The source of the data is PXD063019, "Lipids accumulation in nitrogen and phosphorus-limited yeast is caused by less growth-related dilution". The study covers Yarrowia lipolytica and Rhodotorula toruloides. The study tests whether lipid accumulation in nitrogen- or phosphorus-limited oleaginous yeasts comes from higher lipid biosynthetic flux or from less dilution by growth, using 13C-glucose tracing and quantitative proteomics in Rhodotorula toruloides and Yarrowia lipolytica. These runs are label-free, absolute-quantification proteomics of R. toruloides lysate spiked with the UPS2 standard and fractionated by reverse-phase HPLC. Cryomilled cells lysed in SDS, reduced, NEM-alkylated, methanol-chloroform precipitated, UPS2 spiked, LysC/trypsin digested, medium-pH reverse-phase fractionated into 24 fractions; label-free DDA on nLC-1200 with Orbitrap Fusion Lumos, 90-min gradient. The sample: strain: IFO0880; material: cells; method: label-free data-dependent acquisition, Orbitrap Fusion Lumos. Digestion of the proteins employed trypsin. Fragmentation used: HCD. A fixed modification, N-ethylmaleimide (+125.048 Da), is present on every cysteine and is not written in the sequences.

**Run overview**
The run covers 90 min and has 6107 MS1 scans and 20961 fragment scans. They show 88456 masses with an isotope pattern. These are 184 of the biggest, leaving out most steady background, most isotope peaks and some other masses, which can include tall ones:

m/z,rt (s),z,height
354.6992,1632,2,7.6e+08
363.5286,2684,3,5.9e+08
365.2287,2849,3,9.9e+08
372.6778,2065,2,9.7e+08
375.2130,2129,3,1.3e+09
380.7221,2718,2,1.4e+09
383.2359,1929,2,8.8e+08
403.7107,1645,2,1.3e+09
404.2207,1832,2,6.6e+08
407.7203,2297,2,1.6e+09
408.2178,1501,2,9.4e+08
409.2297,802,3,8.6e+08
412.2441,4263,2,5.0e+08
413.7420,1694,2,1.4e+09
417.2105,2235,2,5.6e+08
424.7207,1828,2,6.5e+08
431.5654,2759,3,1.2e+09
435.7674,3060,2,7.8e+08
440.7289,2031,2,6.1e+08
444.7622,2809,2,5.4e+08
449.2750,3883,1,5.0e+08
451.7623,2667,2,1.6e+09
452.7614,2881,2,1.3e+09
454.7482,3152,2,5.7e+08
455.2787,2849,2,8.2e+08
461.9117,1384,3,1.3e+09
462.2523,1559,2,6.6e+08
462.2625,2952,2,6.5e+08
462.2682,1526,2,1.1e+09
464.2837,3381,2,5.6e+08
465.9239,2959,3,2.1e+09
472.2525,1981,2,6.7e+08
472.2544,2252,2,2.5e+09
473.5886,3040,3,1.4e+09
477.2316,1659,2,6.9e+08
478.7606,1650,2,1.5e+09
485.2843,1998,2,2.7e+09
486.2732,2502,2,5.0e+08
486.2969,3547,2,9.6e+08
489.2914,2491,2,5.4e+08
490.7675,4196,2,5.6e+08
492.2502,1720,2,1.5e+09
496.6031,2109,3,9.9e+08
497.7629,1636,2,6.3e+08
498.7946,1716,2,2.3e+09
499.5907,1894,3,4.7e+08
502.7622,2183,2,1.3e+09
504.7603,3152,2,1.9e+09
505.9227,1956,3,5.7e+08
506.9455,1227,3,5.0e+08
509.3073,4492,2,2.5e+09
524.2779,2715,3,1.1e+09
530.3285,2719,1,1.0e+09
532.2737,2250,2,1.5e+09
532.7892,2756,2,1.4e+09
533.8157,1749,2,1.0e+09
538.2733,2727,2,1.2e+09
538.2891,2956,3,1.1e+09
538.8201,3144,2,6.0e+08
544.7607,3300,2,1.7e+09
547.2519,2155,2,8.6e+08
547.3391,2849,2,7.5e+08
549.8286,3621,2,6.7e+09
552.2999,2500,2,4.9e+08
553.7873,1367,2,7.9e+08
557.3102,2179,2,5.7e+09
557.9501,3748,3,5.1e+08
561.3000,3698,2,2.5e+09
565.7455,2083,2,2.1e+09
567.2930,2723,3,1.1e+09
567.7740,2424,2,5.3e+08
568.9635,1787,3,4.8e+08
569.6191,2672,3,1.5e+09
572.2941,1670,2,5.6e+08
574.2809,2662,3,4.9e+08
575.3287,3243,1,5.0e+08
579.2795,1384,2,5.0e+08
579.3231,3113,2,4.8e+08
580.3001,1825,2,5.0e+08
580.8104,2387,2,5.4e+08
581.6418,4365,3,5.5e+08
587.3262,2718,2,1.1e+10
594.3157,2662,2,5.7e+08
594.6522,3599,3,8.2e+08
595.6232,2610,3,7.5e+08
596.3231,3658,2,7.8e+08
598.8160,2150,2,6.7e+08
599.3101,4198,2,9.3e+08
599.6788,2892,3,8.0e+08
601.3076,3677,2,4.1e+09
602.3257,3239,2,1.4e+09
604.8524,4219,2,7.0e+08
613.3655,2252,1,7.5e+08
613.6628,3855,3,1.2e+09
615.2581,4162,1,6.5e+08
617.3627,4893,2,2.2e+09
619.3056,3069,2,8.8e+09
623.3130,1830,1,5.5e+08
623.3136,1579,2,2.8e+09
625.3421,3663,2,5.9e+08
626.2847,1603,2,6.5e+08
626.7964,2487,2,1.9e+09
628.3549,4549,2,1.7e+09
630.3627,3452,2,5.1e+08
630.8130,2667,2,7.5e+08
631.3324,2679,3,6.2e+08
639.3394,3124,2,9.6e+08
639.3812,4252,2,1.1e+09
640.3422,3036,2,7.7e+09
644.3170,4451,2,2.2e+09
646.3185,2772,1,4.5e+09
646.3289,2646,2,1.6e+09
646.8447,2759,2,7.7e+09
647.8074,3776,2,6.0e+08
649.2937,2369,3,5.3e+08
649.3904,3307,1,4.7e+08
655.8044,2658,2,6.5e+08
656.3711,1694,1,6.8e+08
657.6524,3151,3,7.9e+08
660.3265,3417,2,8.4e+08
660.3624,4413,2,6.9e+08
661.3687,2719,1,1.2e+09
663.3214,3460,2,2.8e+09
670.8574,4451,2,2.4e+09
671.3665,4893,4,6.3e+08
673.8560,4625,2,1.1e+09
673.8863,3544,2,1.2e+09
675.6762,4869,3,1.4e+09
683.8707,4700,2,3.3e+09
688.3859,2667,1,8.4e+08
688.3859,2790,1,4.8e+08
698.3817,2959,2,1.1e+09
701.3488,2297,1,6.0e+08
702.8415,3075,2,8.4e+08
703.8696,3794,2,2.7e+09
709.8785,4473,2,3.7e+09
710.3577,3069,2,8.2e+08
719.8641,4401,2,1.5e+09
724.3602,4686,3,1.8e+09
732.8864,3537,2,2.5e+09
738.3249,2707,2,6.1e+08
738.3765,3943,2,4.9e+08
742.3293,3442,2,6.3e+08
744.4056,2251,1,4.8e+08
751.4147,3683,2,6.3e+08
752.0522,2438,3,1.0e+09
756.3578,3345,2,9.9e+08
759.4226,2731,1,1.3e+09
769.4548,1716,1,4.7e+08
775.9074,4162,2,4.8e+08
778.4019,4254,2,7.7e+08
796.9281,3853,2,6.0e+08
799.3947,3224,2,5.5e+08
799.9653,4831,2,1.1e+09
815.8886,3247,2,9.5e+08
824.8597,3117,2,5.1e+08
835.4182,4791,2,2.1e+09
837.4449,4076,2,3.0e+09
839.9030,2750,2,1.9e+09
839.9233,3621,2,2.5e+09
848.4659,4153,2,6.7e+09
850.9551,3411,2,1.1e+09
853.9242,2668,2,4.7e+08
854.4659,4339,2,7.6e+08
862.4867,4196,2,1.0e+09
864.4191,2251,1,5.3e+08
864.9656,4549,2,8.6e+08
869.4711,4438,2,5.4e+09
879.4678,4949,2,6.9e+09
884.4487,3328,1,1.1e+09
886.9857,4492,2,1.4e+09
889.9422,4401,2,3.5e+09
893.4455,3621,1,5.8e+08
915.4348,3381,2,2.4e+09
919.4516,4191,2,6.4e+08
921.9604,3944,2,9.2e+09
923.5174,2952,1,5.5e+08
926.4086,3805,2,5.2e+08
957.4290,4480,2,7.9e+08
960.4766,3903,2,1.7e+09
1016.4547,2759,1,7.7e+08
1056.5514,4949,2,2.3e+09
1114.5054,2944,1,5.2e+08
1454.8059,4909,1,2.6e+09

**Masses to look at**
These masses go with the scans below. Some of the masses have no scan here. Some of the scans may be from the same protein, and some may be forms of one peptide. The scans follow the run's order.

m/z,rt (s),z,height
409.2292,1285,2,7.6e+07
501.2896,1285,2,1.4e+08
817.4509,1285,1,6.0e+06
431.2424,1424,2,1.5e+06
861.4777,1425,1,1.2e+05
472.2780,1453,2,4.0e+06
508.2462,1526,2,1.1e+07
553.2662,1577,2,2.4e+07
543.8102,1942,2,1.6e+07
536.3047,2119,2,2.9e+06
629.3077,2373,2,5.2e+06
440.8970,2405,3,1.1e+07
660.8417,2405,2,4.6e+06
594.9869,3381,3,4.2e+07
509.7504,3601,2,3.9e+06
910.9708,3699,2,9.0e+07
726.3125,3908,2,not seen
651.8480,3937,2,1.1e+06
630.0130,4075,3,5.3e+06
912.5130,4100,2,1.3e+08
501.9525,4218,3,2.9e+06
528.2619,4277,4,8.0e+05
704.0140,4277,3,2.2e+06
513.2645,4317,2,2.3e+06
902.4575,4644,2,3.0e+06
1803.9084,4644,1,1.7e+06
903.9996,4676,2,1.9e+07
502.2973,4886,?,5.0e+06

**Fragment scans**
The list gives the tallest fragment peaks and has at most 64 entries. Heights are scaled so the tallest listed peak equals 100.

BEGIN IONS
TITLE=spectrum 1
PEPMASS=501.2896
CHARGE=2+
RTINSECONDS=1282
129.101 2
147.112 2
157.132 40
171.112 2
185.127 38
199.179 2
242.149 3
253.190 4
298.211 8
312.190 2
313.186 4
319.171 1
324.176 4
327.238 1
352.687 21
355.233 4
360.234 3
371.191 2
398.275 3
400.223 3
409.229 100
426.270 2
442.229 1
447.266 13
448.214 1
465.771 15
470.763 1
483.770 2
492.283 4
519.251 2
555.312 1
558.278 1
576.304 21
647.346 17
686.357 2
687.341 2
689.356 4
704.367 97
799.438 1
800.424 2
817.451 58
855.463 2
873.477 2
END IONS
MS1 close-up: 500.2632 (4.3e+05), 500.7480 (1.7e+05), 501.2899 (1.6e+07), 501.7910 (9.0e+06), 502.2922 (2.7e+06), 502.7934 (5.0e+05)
Plausible peptides:
#1 ALLGAESGRK (confidence 99%)
From: 3-deoxy-7-phosphoheptulonate synthase (AAT19DRAFT_12155, A0A2T0AFG1)
Assignments: y1 at 147.11, y3 at 360.23, y4 at 447.27, y5 at 576.30, y6 at 647.35, y6^2 at 324.18, y7 at 704.37, y7^2 at 352.69, y8 at 817.45, y8^2 at 409.23, y9^2 at 465.77, b2 at 185.13, b3 at 298.21, b4 at 355.23, b5 at 426.27, b6 at 555.31, b9 at 855.46, y1-18 at 129.10, y7-18 at 686.36, y7-17 at 687.34, y8-18 at 799.44, y8-17 at 800.42, y8-18^2 at 400.22, a2 at 157.13, a4 at 327.24, a5 at 398.28, precursor-18^2 at 492.28, internal LG at 171.11, internal LGA at 242.15, internal LGAE at 371.19

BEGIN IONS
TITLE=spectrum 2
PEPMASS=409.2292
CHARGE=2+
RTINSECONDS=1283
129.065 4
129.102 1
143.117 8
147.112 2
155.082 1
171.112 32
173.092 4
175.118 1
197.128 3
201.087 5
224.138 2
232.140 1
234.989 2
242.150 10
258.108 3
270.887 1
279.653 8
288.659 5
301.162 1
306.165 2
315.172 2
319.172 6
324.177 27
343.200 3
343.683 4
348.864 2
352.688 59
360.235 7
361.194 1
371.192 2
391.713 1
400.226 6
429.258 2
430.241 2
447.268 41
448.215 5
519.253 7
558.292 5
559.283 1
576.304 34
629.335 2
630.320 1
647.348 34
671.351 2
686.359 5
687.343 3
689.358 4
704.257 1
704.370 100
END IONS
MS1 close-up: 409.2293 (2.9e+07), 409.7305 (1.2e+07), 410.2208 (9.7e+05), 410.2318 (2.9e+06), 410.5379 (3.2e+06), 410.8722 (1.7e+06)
Compared with scan 1, this peptide measures about 184.12 Da lighter. The two peak together, so the shorter may have broken off the longer in the ion source. The peaks in common include that scan's y1, y3, y4, y5, y6, y6^2, y7 and y7^2. Moved by the same mass: scan 1's b4 to 171.11 (b2 here), b5 to 242.15 (b3 here), b6 to 371.19 (b4 here), b9 to 671.35 (b7 here).
Plausible peptides:
#1 LGAESGRK (confidence 99%)
From: 3-deoxy-7-phosphoheptulonate synthase (AAT19DRAFT_12155, A0A2T0AFG1)
Assignments: y1 at 147.11, y3 at 360.24, y4 at 447.27, y4^2 at 224.14, y5 at 576.30, y5^2 at 288.66, y6 at 647.35, y6^2 at 324.18, y7 at 704.37, y7^2 at 352.69, b2 at 171.11, b3 at 242.15, b4 at 371.19, b7 at 671.35, y1-18 at 129.10, y4-18 at 429.26, y4-17 at 430.24, y5-17 at 559.28, y5-18^2 at 279.65, y6-18 at 629.34, y6-17 at 630.32, y6-18^2 at 315.17, y7-18 at 686.36, y7-17 at 687.34, y7-18^2 at 343.68, a2 at 143.12, a4 at 343.20, precursor-18^2 at 400.23, internal GA at 129.07, internal AE-28 at 173.09, internal AE at 201.09, internal GAE at 258.11, internal SGR at 301.16

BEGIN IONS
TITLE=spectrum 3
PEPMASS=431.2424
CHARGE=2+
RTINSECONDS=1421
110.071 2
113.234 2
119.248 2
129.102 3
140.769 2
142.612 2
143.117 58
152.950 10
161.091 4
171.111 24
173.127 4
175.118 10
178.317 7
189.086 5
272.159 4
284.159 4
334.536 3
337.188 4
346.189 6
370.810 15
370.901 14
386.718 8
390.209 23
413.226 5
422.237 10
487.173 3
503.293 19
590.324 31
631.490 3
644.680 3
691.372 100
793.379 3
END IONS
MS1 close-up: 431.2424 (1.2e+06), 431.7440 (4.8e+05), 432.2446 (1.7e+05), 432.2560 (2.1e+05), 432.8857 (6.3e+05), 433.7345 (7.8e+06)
Plausible peptides:
#1 AVTSISQR (confidence 99%)
From: Glycosyltransferase family 90 protein (Rt10032_c09g3965, A0A511KHV0)
Assignments: y1 at 175.12, y3 at 390.21, y4 at 503.29, y5 at 590.32, y6 at 691.37, y6^2 at 346.19, b2 at 171.11, b3 at 272.16, y6-18^2 at 337.19, y7-18^2 at 386.72, a2 at 143.12, precursor-18^2 at 422.24, internal TS-28 at 161.09, internal TS at 189.09

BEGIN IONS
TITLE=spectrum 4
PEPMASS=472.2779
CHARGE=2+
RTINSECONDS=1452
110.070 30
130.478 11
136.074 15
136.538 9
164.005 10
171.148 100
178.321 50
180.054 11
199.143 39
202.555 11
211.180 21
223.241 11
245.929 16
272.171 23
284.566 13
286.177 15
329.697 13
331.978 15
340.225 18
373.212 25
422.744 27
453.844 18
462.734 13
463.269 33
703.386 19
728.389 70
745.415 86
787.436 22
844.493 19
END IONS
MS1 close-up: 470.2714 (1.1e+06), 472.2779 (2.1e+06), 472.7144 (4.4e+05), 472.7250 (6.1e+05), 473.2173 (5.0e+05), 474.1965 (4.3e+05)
Plausible peptides:
#1 VVSMVRPR (confidence 60%)
From: 5'-3' exoribonuclease (FGENESH: predicted gene_5.555, A0A0K3CBL7), if the peptide is right
Assignments: y2 at 272.17, y5^2 at 329.70, y6 at 745.42, y6^2 at 373.21, y7 at 844.49, y7^2 at 422.74, b2 at 199.14, b3 at 286.18, y6-17 at 728.39, a2 at 171.15, precursor-18^2 at 463.27

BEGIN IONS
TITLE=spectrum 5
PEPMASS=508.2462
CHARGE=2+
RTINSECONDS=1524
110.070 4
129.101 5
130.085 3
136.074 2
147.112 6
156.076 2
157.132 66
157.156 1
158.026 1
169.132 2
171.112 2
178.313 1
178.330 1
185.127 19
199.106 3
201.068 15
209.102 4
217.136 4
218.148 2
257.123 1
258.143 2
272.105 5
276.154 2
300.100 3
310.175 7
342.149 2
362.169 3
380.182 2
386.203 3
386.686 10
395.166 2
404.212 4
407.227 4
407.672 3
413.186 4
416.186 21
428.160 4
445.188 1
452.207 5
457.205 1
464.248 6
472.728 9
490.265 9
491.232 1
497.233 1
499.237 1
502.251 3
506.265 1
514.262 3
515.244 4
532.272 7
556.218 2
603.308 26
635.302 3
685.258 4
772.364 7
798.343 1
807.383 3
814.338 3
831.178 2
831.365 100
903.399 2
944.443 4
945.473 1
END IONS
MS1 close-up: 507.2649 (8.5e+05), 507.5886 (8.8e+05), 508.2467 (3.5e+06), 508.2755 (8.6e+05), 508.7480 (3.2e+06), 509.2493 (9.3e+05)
Plausible peptides:
#1 ALCAQQEK (confidence 99%)
From: rRNA adenine N(6)-methyltransferase (Rt10032_c15g5452, A0A511KNE5)
Assignments: y1 at 147.11, y2 at 276.15, y3 at 404.21, y4 at 532.27, y5 at 603.31, y6 at 831.37, y6^2 at 416.19, y7 at 944.44, y7^2 at 472.73, b2 at 185.13, b3 at 413.19, y1-18 at 129.10, y1-17 at 130.09, y2-18 at 258.14, y3-18 at 386.20, y4-18 at 514.26, y4-17 at 515.24, y6-17 at 814.34, y6-17^2 at 407.67, a2 at 157.13, precursor-18^2 at 499.24, internal QQ at 257.12, internal CA-28 at 272.11, internal CA at 300.10, internal LC at 342.15, internal CAQ at 428.16, internal AQQE at 457.21, internal CAQQ at 556.22

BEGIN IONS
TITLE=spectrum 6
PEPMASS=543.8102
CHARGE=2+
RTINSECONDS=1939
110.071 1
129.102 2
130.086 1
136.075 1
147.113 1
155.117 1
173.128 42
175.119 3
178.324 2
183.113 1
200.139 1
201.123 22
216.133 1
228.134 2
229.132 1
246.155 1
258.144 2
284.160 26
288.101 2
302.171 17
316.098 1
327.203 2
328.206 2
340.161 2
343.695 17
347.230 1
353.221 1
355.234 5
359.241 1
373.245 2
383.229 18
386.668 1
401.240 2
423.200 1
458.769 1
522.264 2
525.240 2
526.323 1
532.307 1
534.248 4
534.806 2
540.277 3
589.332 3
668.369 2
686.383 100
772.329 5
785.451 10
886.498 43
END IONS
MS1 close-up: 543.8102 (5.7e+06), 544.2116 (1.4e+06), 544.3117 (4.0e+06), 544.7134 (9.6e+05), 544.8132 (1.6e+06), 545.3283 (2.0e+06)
Plausible peptides:
#1 TVTVPGGQTVK (confidence 99%)
From: RHTO0S05e01794g1_1 (RHTO0S_05e01794g, A0A061ARY2)
Assignments: y1 at 147.11, y3 at 347.23, y5 at 532.31, y6 at 589.33, y7 at 686.38, y7^2 at 343.70, y8 at 785.45, y9 at 886.50, b2 at 201.12, b3 at 302.17, b4 at 401.24, y1-18 at 129.10, y1-17 at 130.09, y5-17^2 at 258.14, y7-18 at 668.37, b2-18 at 183.11, b3-18 at 284.16, b4-18 at 383.23, a2 at 173.13, a4 at 373.25, precursor-18^2 at 534.81, internal PGGQ at 340.16, internal PGGQTV at 540.28

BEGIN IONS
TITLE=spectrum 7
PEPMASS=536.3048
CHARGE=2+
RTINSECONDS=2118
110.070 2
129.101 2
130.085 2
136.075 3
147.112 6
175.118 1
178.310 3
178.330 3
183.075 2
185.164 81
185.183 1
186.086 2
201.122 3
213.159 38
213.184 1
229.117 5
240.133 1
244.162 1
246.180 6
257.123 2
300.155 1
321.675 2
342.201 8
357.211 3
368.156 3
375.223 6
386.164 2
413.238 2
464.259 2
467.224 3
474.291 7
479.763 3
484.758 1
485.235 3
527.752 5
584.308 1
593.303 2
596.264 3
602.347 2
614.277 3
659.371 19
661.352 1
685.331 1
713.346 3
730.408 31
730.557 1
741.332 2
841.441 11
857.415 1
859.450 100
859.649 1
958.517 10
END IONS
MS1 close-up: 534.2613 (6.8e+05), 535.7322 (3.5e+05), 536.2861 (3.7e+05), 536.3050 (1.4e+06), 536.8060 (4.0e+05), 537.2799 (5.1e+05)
Plausible peptides:
#1 LVEAGQVEVK (confidence 99%)
From: Palmitoyltransferase PFA4 (FGENESH: predicted gene_8.181, A0A0K3CIZ7)
Assignments: y1 at 147.11, y2 at 246.18, y3 at 375.22, y4 at 474.29, y5 at 602.35, y6 at 659.37, y7 at 730.41, y8 at 859.45, y9 at 958.52, y9^2 at 479.76, b2 at 213.16, b3 at 342.20, b4 at 413.24, y1-18 at 129.10, y1-17 at 130.09, y3-18 at 357.21, y6-17^2 at 321.68, y8-18 at 841.44, a2 at 185.16, internal GQ at 186.09, internal VE-28 at 201.12, internal VE at 229.12, internal AGQ at 257.12, internal VEA at 300.16, internal EAGQ at 386.16

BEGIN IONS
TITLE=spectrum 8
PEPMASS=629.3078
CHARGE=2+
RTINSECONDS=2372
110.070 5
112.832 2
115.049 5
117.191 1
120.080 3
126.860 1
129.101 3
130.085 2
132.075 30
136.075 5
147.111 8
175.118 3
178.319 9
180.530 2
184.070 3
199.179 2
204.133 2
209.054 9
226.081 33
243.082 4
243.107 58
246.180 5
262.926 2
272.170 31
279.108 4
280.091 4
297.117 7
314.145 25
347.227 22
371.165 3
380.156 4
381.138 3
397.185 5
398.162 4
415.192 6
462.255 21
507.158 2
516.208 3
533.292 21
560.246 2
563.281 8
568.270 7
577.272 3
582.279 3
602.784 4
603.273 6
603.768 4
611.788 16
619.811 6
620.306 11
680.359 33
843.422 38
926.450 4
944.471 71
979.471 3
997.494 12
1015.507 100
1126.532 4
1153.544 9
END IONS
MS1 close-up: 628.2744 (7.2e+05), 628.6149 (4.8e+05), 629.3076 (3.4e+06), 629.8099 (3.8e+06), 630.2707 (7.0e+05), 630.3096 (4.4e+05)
Plausible peptides:
#1 NQATYFAN[Deamidated]TVK (confidence 99%)
From: FGENESH: predicted gene_6.367 protein (FGENESH: predicted gene_6.367, A0A0K3CCV4)
Assignments: y1 at 147.11, y2 at 246.18, y3 at 347.23, y4 at 462.26, y5 at 533.29, y6 at 680.36, y7 at 843.42, y8 at 944.47, y9 at 1015.51, b2 at 243.11, b3 at 314.15, b4 at 415.19, y1-18 at 129.10, y1-17 at 130.09, y8-18 at 926.45, y9-18 at 997.49, y10-17 at 1126.53, y10-18^2 at 563.28, b2-17 at 226.08, b3-17 at 297.12, b4-18 at 397.19, b4-17 at 398.16, b5-18 at 560.25, precursor-18^2 at 620.31, immonium F at 120.08, immonium Y at 136.08

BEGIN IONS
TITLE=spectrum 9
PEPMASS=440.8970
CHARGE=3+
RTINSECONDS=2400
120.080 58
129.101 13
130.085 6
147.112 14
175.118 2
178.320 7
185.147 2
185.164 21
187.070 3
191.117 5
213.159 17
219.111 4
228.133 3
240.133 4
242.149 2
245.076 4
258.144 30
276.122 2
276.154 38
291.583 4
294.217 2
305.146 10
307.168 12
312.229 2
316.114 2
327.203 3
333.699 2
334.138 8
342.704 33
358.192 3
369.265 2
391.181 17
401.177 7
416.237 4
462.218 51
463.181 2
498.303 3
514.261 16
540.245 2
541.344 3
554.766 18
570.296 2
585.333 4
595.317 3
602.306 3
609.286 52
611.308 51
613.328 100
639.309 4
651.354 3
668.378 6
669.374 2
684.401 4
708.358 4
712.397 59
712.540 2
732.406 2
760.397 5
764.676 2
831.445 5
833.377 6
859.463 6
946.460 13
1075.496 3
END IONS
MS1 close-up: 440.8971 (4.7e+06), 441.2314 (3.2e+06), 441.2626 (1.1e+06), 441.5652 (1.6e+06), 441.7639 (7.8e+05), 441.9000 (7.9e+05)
Plausible peptides:
#1 VLREDVFADEK (confidence 99%)
From: 5'-3' exoribonuclease (FGENESH: predicted gene_5.555, A0A0K3CBL7)
Assignments: y1 at 147.11, y2 at 276.15, y3 at 391.18, y4 at 462.22, y5 at 609.29, y5^2 at 305.15, y6 at 708.36, y9^2 at 554.77, y10^2 at 611.31, b2 at 213.16, b4 at 498.30, b5 at 613.33, b5^2 at 307.17, b6 at 712.40, b7 at 859.46, y1-18 at 129.10, y1-17 at 130.09, y2-18 at 258.14, y10-18^2 at 602.31, b5-18 at 595.32, b9-18^2 at 514.26, a2 at 185.16, a5 at 585.33, a6 at 684.40, internal AD at 187.07, internal FA-28 at 191.12, internal FA at 219.11, internal ED at 245.08, internal ADE at 316.11, internal FAD at 334.14, internal RED at 401.18, internal FADE at 463.18, immonium F at 120.08

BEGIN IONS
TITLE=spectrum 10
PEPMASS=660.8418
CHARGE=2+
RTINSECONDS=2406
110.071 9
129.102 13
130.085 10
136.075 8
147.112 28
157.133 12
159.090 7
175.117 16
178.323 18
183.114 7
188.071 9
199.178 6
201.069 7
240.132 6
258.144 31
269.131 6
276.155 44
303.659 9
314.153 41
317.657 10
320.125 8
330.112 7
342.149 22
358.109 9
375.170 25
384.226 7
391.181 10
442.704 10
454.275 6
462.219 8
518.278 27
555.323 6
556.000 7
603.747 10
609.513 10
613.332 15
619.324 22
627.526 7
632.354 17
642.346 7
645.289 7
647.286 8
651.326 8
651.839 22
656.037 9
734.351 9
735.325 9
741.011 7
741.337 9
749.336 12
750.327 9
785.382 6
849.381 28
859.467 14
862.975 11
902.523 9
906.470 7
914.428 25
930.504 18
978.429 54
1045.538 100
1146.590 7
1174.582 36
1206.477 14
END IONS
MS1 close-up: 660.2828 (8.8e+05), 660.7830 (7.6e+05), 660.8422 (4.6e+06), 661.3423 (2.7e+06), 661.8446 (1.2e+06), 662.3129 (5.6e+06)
The same neutral mass as scan 9, at another charge and at about the same time. The peaks in common include that scan's b5, b7, y1, y2, y3 and y4.
Plausible peptides:
#1 VLREDVFADEK (confidence 99%)
From: 5'-3' exoribonuclease (FGENESH: predicted gene_5.555, A0A0K3CBL7)
Assignments: y1 at 147.11, y2 at 276.16, y3 at 391.18, y4 at 462.22, b5 at 613.33, b7 at 859.47, b8 at 930.50, b9 at 1045.54, b10 at 1174.58, y1-18 at 129.10, y1-17 at 130.09, y2-18 at 258.14, precursor-18^2 at 651.84
Probable co-eluting peptide: LCEDDTPM[Oxidation]VR, charge 2, m/z 660.28; its peaks: y1 at 175.12, b2 at 342.15, y4 at 518.28, y5 at 619.32, y6 at 734.35, y7 at 849.38, y9 at 1206.48

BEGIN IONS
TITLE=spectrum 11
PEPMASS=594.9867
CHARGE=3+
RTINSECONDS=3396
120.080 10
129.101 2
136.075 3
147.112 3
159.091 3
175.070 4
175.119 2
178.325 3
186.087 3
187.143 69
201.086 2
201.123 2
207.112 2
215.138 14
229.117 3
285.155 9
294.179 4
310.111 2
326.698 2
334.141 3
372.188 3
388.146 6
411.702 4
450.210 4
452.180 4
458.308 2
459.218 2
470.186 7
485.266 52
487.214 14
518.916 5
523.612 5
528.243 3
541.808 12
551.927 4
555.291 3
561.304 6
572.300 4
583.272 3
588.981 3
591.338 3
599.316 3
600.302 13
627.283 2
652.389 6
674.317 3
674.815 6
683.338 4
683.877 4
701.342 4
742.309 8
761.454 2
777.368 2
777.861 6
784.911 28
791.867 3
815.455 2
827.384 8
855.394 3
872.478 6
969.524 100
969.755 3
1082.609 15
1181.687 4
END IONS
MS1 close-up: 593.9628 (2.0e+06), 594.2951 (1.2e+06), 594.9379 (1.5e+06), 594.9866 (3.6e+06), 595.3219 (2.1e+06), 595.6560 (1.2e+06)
Plausible peptides: unknown

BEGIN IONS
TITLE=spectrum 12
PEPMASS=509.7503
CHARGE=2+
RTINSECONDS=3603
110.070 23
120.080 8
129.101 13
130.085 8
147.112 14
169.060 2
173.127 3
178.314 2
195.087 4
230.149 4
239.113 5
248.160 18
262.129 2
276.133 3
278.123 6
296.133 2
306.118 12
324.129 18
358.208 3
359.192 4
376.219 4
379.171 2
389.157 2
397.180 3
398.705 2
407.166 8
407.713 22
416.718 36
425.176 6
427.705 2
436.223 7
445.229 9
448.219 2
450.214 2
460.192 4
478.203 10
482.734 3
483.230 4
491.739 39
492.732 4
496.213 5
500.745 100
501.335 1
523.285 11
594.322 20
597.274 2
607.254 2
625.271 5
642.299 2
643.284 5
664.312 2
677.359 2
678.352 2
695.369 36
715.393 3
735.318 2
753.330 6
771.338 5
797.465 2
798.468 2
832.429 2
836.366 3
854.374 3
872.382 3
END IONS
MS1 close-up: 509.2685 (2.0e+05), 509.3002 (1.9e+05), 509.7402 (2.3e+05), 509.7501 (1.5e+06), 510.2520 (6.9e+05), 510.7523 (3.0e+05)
Plausible peptides: no peptide assigned

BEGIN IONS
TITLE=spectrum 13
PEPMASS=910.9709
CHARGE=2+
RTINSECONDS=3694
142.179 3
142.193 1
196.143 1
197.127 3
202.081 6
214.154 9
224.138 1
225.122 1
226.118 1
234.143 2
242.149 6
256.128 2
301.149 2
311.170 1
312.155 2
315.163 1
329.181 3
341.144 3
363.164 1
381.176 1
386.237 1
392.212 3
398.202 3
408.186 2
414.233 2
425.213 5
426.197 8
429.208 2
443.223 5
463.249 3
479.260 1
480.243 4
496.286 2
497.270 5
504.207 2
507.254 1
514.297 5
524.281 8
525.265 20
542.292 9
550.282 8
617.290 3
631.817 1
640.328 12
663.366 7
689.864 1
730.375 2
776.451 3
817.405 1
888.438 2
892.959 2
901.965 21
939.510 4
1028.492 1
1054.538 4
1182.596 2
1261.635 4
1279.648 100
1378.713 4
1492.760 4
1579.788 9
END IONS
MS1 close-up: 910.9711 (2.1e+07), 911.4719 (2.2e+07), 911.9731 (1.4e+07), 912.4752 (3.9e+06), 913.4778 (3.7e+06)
Plausible peptides:
#1 QLSNVPQDYILSAGTSK (confidence 99%)
From: Nucleolar GTP-binding protein 2 (FGENESH: predicted gene_5.436, A0A0K3CET4)
Assignments: y2 at 234.14, y4 at 392.21, y5 at 463.25, y6 at 550.28, y7 at 663.37, y8 at 776.45, y9 at 939.51, y10 at 1054.54, y11 at 1182.60, y12 at 1279.65, y12^2 at 640.33, y13 at 1378.71, y13^2 at 689.86, y14 at 1492.76, y15 at 1579.79, b2 at 242.15, b3 at 329.18, b4 at 443.22, b5 at 542.29, y12-18 at 1261.64, y12-17^2 at 631.82, b2-18 at 224.14, b2-17 at 225.12, b3-18 at 311.17, b3-17 at 312.16, b4-18 at 425.21, b4-17 at 426.20, b5-18 at 524.28, b5-17 at 525.27, a2 at 214.15, a5 at 514.30, precursor-18^2 at 901.97, internal VP at 197.13, internal SN at 202.08, internal PQ at 226.12, internal SNV at 301.15, internal LSN at 315.16, internal PQD at 341.14, internal SNVP at 398.20, internal LSNV at 414.23, internal PQDY at 504.21, internal PQDYI at 617.29, internal PQDYIL at 730.38

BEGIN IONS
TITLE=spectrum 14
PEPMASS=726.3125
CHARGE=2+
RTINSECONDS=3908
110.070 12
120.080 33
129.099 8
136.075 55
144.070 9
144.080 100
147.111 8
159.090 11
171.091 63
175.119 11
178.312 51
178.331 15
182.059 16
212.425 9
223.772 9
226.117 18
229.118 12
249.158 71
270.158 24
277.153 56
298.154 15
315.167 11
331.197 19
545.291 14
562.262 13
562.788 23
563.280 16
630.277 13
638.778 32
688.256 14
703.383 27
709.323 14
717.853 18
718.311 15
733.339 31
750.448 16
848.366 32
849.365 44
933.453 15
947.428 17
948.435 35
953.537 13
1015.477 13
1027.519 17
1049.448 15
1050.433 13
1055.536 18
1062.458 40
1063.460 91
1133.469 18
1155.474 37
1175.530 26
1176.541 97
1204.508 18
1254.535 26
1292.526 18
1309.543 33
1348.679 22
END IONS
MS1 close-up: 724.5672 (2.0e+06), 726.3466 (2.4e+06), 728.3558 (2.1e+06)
Plausible peptides: not identified

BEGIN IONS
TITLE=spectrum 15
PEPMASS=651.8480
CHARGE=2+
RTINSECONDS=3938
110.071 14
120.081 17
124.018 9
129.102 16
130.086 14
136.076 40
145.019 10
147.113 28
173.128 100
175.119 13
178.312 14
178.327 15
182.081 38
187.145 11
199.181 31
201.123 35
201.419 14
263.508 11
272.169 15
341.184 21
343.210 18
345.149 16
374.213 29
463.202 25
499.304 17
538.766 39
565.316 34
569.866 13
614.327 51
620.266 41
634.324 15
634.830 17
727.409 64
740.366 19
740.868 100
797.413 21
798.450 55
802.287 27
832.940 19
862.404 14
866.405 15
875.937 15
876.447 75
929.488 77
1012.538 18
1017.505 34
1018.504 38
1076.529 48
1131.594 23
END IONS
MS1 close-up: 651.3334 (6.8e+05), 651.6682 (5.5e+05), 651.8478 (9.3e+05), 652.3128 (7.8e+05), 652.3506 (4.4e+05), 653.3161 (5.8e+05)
Plausible peptides:
#1 LLM[Oxidation]MAIDGVAPR (confidence 99%)
From: 5'-3' exoribonuclease (FGENESH: predicted gene_5.555, A0A0K3CBL7)
Assignments: y1 at 175.12, y2 at 272.17, y3 at 343.21, y5 at 499.30, y6 at 614.33, y7 at 727.41, y8 at 798.45, y9 at 929.49, y10 at 1076.53, y10^2 at 538.77, b3 at 374.21, a2 at 199.18, internal LM[Oxidation]MA at 463.20

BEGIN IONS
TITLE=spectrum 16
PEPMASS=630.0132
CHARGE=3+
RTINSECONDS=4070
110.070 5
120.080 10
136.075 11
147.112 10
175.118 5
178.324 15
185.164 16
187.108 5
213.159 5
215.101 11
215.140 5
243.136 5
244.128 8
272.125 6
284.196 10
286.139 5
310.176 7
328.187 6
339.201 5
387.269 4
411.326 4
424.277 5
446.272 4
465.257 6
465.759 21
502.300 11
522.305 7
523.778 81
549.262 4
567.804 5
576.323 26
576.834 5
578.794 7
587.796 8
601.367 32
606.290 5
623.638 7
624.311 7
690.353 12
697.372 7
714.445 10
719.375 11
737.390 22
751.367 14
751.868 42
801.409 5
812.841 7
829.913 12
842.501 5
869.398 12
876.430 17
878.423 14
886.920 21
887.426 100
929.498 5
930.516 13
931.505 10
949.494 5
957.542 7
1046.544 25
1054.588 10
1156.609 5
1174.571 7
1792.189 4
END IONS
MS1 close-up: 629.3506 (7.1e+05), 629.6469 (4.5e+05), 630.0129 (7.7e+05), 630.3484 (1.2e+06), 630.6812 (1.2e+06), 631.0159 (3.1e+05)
Plausible peptides:
#1 VANTHTLPPDQLVDLVR (confidence 99%)
From: Fms-interacting protein-domain containing protein (FGENESH: predicted gene_8.188, A0A0K3CIK1)
Assignments: y1 at 175.12, y3 at 387.27, y4 at 502.30, y5 at 601.37, y6 at 714.45, y7 at 842.50, y8 at 957.54, y9 at 1054.59, y10^2 at 576.32, b6 at 624.31, b7 at 737.39, b9 at 931.51, b10 at 1046.54, b11 at 1174.57, b11^2 at 587.80, y4-17^2 at 243.14, y10-17^2 at 567.80, b6-18 at 606.29, b7-18 at 719.38, b11-18^2 at 578.79, internal LVD at 328.19, immonium H at 110.07

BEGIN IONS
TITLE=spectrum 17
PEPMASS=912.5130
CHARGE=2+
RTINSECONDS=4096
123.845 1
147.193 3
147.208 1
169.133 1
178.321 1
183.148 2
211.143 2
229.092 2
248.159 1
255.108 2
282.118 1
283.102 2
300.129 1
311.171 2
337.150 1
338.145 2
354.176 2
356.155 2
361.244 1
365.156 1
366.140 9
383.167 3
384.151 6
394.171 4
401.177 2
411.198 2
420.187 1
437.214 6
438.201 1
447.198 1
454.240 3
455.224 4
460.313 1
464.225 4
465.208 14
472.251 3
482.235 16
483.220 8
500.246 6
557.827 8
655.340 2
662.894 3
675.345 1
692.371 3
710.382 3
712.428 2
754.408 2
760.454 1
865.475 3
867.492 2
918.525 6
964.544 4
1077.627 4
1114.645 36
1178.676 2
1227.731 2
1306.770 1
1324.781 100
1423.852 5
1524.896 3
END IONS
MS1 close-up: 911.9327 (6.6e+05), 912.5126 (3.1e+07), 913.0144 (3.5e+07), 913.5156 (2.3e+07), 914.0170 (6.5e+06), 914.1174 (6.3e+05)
Plausible peptides:
#1 GNGATVPIPVSASNVVITK (confidence 99%)
From: Glycosyltransferase family 90 protein (Rt10032_c09g3965, A0A511KHV0)
Assignments: y2 at 248.16, y3 at 361.24, y4 at 460.31, y7 at 760.45, y9 at 918.53, y11 at 1114.65, y11^2 at 557.83, y12 at 1227.73, y13 at 1324.78, y13^2 at 662.89, y14 at 1423.85, y14^2 at 712.43, y15 at 1524.90, b3 at 229.09, b4 at 300.13, b5 at 401.18, b6 at 500.25, b8 at 710.38, y13-18 at 1306.77, b4-18 at 282.12, b4-17 at 283.10, b5-18 at 383.17, b5-17 at 384.15, b6-18 at 482.24, b6-17 at 483.22, b8-18 at 692.37, a6 at 472.25, internal PI-28 at 183.15, internal PI at 211.14

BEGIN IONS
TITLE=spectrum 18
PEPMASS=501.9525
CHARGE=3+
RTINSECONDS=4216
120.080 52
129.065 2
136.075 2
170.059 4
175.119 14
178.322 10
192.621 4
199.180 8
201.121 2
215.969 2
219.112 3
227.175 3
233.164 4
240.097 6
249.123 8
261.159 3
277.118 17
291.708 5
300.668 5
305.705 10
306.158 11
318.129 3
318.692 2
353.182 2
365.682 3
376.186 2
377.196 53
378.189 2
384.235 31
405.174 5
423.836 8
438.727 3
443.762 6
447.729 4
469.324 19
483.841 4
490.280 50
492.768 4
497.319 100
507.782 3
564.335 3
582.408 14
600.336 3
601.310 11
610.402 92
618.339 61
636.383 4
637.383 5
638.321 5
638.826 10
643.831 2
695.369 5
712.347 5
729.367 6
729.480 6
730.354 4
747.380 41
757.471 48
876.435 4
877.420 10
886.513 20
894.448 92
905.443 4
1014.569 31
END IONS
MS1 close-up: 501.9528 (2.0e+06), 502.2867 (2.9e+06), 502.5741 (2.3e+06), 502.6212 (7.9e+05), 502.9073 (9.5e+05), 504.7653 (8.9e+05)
Plausible peptides:
#1 RVQIIFEQLAMR (confidence 99%)
From: 5'-3' exoribonuclease (FGENESH: predicted gene_5.555, A0A0K3CBL7)
Assignments: y1 at 175.12, y2 at 306.16, y3 at 377.20, y4 at 490.28, y5 at 618.34, y6 at 747.38, y7 at 894.45, y7^2 at 447.73, b3 at 384.24, b3^2 at 192.62, b4 at 497.32, b5 at 610.40, b5^2 at 305.71, b6 at 757.47, b7 at 886.51, b7^2 at 443.76, b8 at 1014.57, b9^2 at 564.34, y5-17 at 601.31, y6-18 at 729.37, y6-17 at 730.35, y6-17^2 at 365.68, y7-18 at 876.44, y7-17 at 877.42, y7-18^2 at 438.73, b2-17^2 at 120.08, a4 at 469.32, a5 at 582.41, a6 at 729.48, internal II-28 at 199.18, internal II at 227.18, internal IF-28 at 233.16, internal FE-28 at 249.12, internal IF at 261.16, internal FE at 277.12, internal FEQ at 405.17

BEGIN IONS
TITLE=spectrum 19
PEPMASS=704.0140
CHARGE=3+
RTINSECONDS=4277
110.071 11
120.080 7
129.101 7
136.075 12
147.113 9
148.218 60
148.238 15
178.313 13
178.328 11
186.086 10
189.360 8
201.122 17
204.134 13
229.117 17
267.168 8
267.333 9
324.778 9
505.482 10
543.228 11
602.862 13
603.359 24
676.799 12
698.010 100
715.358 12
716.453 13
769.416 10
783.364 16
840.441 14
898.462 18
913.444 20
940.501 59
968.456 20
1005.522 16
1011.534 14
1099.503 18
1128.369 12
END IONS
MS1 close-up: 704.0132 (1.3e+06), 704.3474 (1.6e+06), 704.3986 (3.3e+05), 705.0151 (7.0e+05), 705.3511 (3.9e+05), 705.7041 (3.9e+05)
Plausible peptides:
#1 ETAEHIMGVMIESHLVEGK (confidence 99%)
From: 3-deoxy-7-phosphoheptulonate synthase (AAT19DRAFT_12155, A0A2T0AFG1)
Assignments: y1 at 147.11, y2 at 204.13, y7 at 769.42, y8 at 898.46, y9 at 1011.53, y13^2 at 715.36, y15^2 at 840.44, b9 at 968.46, b10 at 1099.50, b14^2 at 783.36, y1-18 at 129.10, precursor-18^3 at 698.01, immonium H at 110.07

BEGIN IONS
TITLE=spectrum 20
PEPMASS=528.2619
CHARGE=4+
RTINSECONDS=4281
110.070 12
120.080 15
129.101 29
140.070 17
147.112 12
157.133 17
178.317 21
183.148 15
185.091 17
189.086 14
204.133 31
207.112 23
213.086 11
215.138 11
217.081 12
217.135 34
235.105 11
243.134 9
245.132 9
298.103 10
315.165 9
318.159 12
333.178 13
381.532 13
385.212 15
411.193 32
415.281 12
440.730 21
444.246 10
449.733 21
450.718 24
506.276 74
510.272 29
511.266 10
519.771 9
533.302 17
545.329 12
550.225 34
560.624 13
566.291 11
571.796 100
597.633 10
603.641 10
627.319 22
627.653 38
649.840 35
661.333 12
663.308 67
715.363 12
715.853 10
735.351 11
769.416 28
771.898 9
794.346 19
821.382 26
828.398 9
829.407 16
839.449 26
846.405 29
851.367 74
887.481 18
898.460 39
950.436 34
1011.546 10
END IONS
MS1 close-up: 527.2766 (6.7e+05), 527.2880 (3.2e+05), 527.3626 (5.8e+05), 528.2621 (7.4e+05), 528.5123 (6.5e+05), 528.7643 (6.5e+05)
Same neutral mass as scan 19, in a different charge state and at about the same time. Shared peaks include scan 19's y1, y2, y7, y8, y9 and y13^2.
Plausible peptides:
#1 ETAEHIMGVMIESHLVEGK (confidence 99%)
From: 3-deoxy-7-phosphoheptulonate synthase (AAT19DRAFT_12155, A0A2T0AFG1)
Assignments: y1 at 147.11, y2 at 204.13, y3 at 333.18, y5 at 545.33, y7 at 769.42, y7^2 at 385.21, y8 at 898.46, y8^2 at 449.73, y9 at 1011.55, y9^2 at 506.28, y10^2 at 571.80, y10^3 at 381.53, y12^2 at 649.84, y13^2 at 715.36, y14^2 at 771.90, y15^3 at 560.62, y16^3 at 603.64, y17^3 at 627.32, y1-18 at 129.10, y3-18 at 315.17, y8-18^2 at 440.73, b2-18 at 213.09, b5-18 at 550.23, b6-18 at 663.31, b7-18 at 794.35, b8-18 at 851.37, b9-18 at 950.44, internal ES-28 at 189.09, internal IE-28 at 215.14, internal ES at 217.08, internal IM-28 at 217.14, internal IE at 243.13, internal IM at 245.13, immonium H at 110.07, y17^3+i at 627.65

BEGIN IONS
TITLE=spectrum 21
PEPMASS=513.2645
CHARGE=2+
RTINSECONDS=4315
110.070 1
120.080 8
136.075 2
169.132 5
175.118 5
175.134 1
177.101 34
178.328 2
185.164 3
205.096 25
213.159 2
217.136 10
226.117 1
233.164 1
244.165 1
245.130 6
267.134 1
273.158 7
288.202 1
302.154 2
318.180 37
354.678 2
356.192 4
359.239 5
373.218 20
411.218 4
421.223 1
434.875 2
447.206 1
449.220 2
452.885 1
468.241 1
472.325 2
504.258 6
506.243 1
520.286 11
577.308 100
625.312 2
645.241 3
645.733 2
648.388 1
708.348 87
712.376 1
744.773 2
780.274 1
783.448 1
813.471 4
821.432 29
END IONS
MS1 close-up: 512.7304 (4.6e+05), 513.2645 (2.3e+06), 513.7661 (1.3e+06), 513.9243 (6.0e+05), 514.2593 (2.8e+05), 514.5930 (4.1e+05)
Plausible peptides:
#1 GFLMGFPTR (confidence 99%)
From: FGENESH: predicted gene_6.367 protein (FGENESH: predicted gene_6.367, A0A0K3CCV4)
Assignments: y1 at 175.12, y3 at 373.22, y4 at 520.29, y5 at 577.31, y6 at 708.35, y6^2 at 354.68, y7 at 821.43, y7^2 at 411.22, b2 at 205.10, b3 at 318.18, b4 at 449.22, b5 at 506.24, y3-17 at 356.19, a2 at 177.10, a4 at 421.22, precursor-18^2 at 504.26, internal LM-28 at 217.14, internal LM at 245.13, internal LMG at 302.15, immonium F at 120.08

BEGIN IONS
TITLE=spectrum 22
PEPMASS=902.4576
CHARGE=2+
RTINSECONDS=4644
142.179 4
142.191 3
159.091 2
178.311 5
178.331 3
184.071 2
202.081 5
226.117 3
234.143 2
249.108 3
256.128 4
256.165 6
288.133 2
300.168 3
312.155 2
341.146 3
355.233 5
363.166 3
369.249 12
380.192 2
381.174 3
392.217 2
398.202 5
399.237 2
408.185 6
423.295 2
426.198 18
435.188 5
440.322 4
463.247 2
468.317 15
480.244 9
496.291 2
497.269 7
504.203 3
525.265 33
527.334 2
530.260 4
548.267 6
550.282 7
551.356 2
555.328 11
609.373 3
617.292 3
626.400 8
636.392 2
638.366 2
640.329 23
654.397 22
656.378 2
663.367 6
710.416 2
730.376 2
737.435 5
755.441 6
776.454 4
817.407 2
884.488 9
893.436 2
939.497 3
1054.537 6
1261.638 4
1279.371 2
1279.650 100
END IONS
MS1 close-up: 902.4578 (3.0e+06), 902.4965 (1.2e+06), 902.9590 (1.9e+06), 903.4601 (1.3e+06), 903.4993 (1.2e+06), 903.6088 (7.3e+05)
Against scan 13, the neutral mass is about 17.03 Da lighter. The peaks in common include that scan's y4, y5, y6, y7, y8, y10, y12 and y12^2. Moved by the same mass: that scan's b3 to 312.16, b4 to 426.20, b5 to 525.27.
Plausible peptides:
#1 [Gln->pyro-Glu]-QLSNVPQDYILSAGTSK (confidence 99%)
From: Nucleolar GTP-binding protein 2 (FGENESH: predicted gene_5.436, A0A0K3CET4)
Assignments: y2 at 234.14, y4 at 392.22, y5 at 463.25, y6 at 550.28, y7 at 663.37, y8 at 776.45, y10 at 1054.54, y12 at 1279.65, y12^2 at 640.33, b3 at 312.16, b4 at 426.20, b5 at 525.27, y12-18 at 1261.64, b4-18 at 408.19, a4 at 398.20, a5 at 497.27, internal SN-18 at 184.07, internal SN at 202.08, internal PQ at 226.12, internal PQD at 341.15, internal PQDYI at 617.29, internal PQDYIL at 730.38

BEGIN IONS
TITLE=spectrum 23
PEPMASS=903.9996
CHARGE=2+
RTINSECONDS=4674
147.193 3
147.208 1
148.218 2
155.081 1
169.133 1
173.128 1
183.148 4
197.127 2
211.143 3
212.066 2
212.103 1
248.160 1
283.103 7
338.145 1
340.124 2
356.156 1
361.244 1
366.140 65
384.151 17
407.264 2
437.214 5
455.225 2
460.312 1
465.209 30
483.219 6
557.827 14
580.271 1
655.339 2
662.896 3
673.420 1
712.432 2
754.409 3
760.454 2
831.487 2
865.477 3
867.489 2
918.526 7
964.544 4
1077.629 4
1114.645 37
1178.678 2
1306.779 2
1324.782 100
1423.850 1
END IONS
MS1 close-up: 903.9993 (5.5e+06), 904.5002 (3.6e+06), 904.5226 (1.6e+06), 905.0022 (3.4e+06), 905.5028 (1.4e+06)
Against scan 17, the neutral mass is about 17.03 Da lighter. The peaks in common include scan 17's y7, y9, y11, y11^2, y13, y13^2, y14 and y14^2. Moved by the same mass: scan 17's b3 to 212.07, b4 to 283.10, b5 to 384.15, b6 to 483.22.
Plausible peptides:
#1 GN[Ammonia-loss]GATVPIPVSASNVVITK (confidence 70%)
From: Glycosyltransferase family 90 protein (Rt10032_c09g3965, A0A511KHV0), if the peptide is right
Assignments: y2 at 248.16, y3 at 361.24, y4 at 460.31, y6 at 673.42, y7 at 760.45, y8 at 831.49, y9 at 918.53, y11 at 1114.65, y11^2 at 557.83, y13 at 1324.78, y13^2 at 662.90, y14 at 1423.85, y14^2 at 712.43, b3 at 212.07, b4 at 283.10, b5 at 384.15, b6 at 483.22, b7 at 580.27, y13-18 at 1306.78, b5-18 at 366.14, b6-18 at 465.21, a5 at 356.16, a6 at 455.23, internal VP-28 at 169.13, internal PI-28 at 183.15, internal VP at 197.13, internal PI at 211.14, internal VPIP at 407.26

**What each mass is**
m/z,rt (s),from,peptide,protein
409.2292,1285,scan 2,LGAESGRK,3-deoxy-7-phosphoheptulonate synthase (A0A2T0AFG1)
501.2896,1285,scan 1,ALLGAESGRK,3-deoxy-7-phosphoheptulonate synthase (A0A2T0AFG1)
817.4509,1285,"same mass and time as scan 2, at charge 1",LGAESGRK,3-deoxy-7-phosphoheptulonate synthase (A0A2T0AFG1)
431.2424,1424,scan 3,AVTSISQR,Glycosyltransferase family 90 protein (A0A511KHV0)
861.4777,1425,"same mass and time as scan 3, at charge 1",AVTSISQR,Glycosyltransferase family 90 protein (A0A511KHV0)
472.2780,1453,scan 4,VVSMVRPR (uncertain),"5'-3' exoribonuclease (A0A0K3CBL7), if the peptide is right"
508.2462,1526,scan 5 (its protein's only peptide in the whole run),ALCAQQEK,rRNA adenine N(6)-methyltransferase (A0A511KNE5) (rests on one peptide)
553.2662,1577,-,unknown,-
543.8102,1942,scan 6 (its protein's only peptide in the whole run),TVTVPGGQTVK,RHTO0S05e01794g1_1 (A0A061ARY2) (rests on one peptide)
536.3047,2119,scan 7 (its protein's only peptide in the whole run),LVEAGQVEVK,Palmitoyltransferase PFA4 (A0A0K3CIZ7) (rests on one peptide)
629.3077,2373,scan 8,NQATYFAN[Deamidated]TVK,FGENESH: predicted gene_6.367 protein (A0A0K3CCV4)
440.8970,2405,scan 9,VLREDVFADEK,5'-3' exoribonuclease (A0A0K3CBL7)
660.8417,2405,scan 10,VLREDVFADEK,5'-3' exoribonuclease (A0A0K3CBL7)
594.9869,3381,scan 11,unknown,-
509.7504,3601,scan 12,unknown,-
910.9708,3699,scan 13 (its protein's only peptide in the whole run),QLSNVPQDYILSAGTSK,Nucleolar GTP-binding protein 2 (A0A0K3CET4) (rests on one peptide)
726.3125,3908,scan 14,unknown,-
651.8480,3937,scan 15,LLM[Oxidation]MAIDGVAPR,5'-3' exoribonuclease (A0A0K3CBL7)
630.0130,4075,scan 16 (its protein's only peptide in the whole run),VANTHTLPPDQLVDLVR,Fms-interacting protein-domain containing protein (A0A0K3CIK1) (rests on one peptide)
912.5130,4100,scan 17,GNGATVPIPVSASNVVITK,Glycosyltransferase family 90 protein (A0A511KHV0)
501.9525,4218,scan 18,RVQIIFEQLAMR,5'-3' exoribonuclease (A0A0K3CBL7)
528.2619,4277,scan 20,ETAEHIMGVMIESHLVEGK,3-deoxy-7-phosphoheptulonate synthase (A0A2T0AFG1)
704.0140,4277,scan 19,ETAEHIMGVMIESHLVEGK,3-deoxy-7-phosphoheptulonate synthase (A0A2T0AFG1)
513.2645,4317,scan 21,GFLMGFPTR,FGENESH: predicted gene_6.367 protein (A0A0K3CCV4)
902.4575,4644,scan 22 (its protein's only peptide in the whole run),[Gln->pyro-Glu]-QLSNVPQDYILSAGTSK,Nucleolar GTP-binding protein 2 (A0A0K3CET4) (rests on one peptide)
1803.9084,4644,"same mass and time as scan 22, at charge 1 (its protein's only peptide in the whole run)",[Gln->pyro-Glu]-QLSNVPQDYILSAGTSK,Nucleolar GTP-binding protein 2 (A0A0K3CET4) (rests on one peptide)
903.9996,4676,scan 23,GN[Ammonia-loss]GATVPIPVSASNVVITK (uncertain),"Glycosyltransferase family 90 protein (A0A511KHV0), if the peptide is right"
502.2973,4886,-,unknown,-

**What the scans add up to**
- Scans 1, 2, 19 and 20: 3 peptides of 3-deoxy-7-phosphoheptulonate synthase (AAT19DRAFT_12155, A0A2T0AFG1). These scans cover residues 307-325 and 368-377 of its 409 residues.
- Scans 3 and 17: 2 peptides of Glycosyltransferase family 90 protein (Rt10032_c09g3965, A0A511KHV0). These scans cover residues 2-9 and 86-104 of its 772 residues. Scan 23 may belong here too.
- Scans 8 and 21: 2 peptides of FGENESH: predicted gene_6.367 protein (FGENESH: predicted gene_6.367, A0A0K3CCV4). These scans cover residues 75-83 and 189-199 of its 343 residues.
- Scans 9, 10, 15 and 18: 3 peptides of 5'-3' exoribonuclease (FGENESH: predicted gene_5.555, A0A0K3CBL7). These scans cover residues 102-113, 256-266 and 395-406 of its 1144 residues. Scan 4 may belong here too.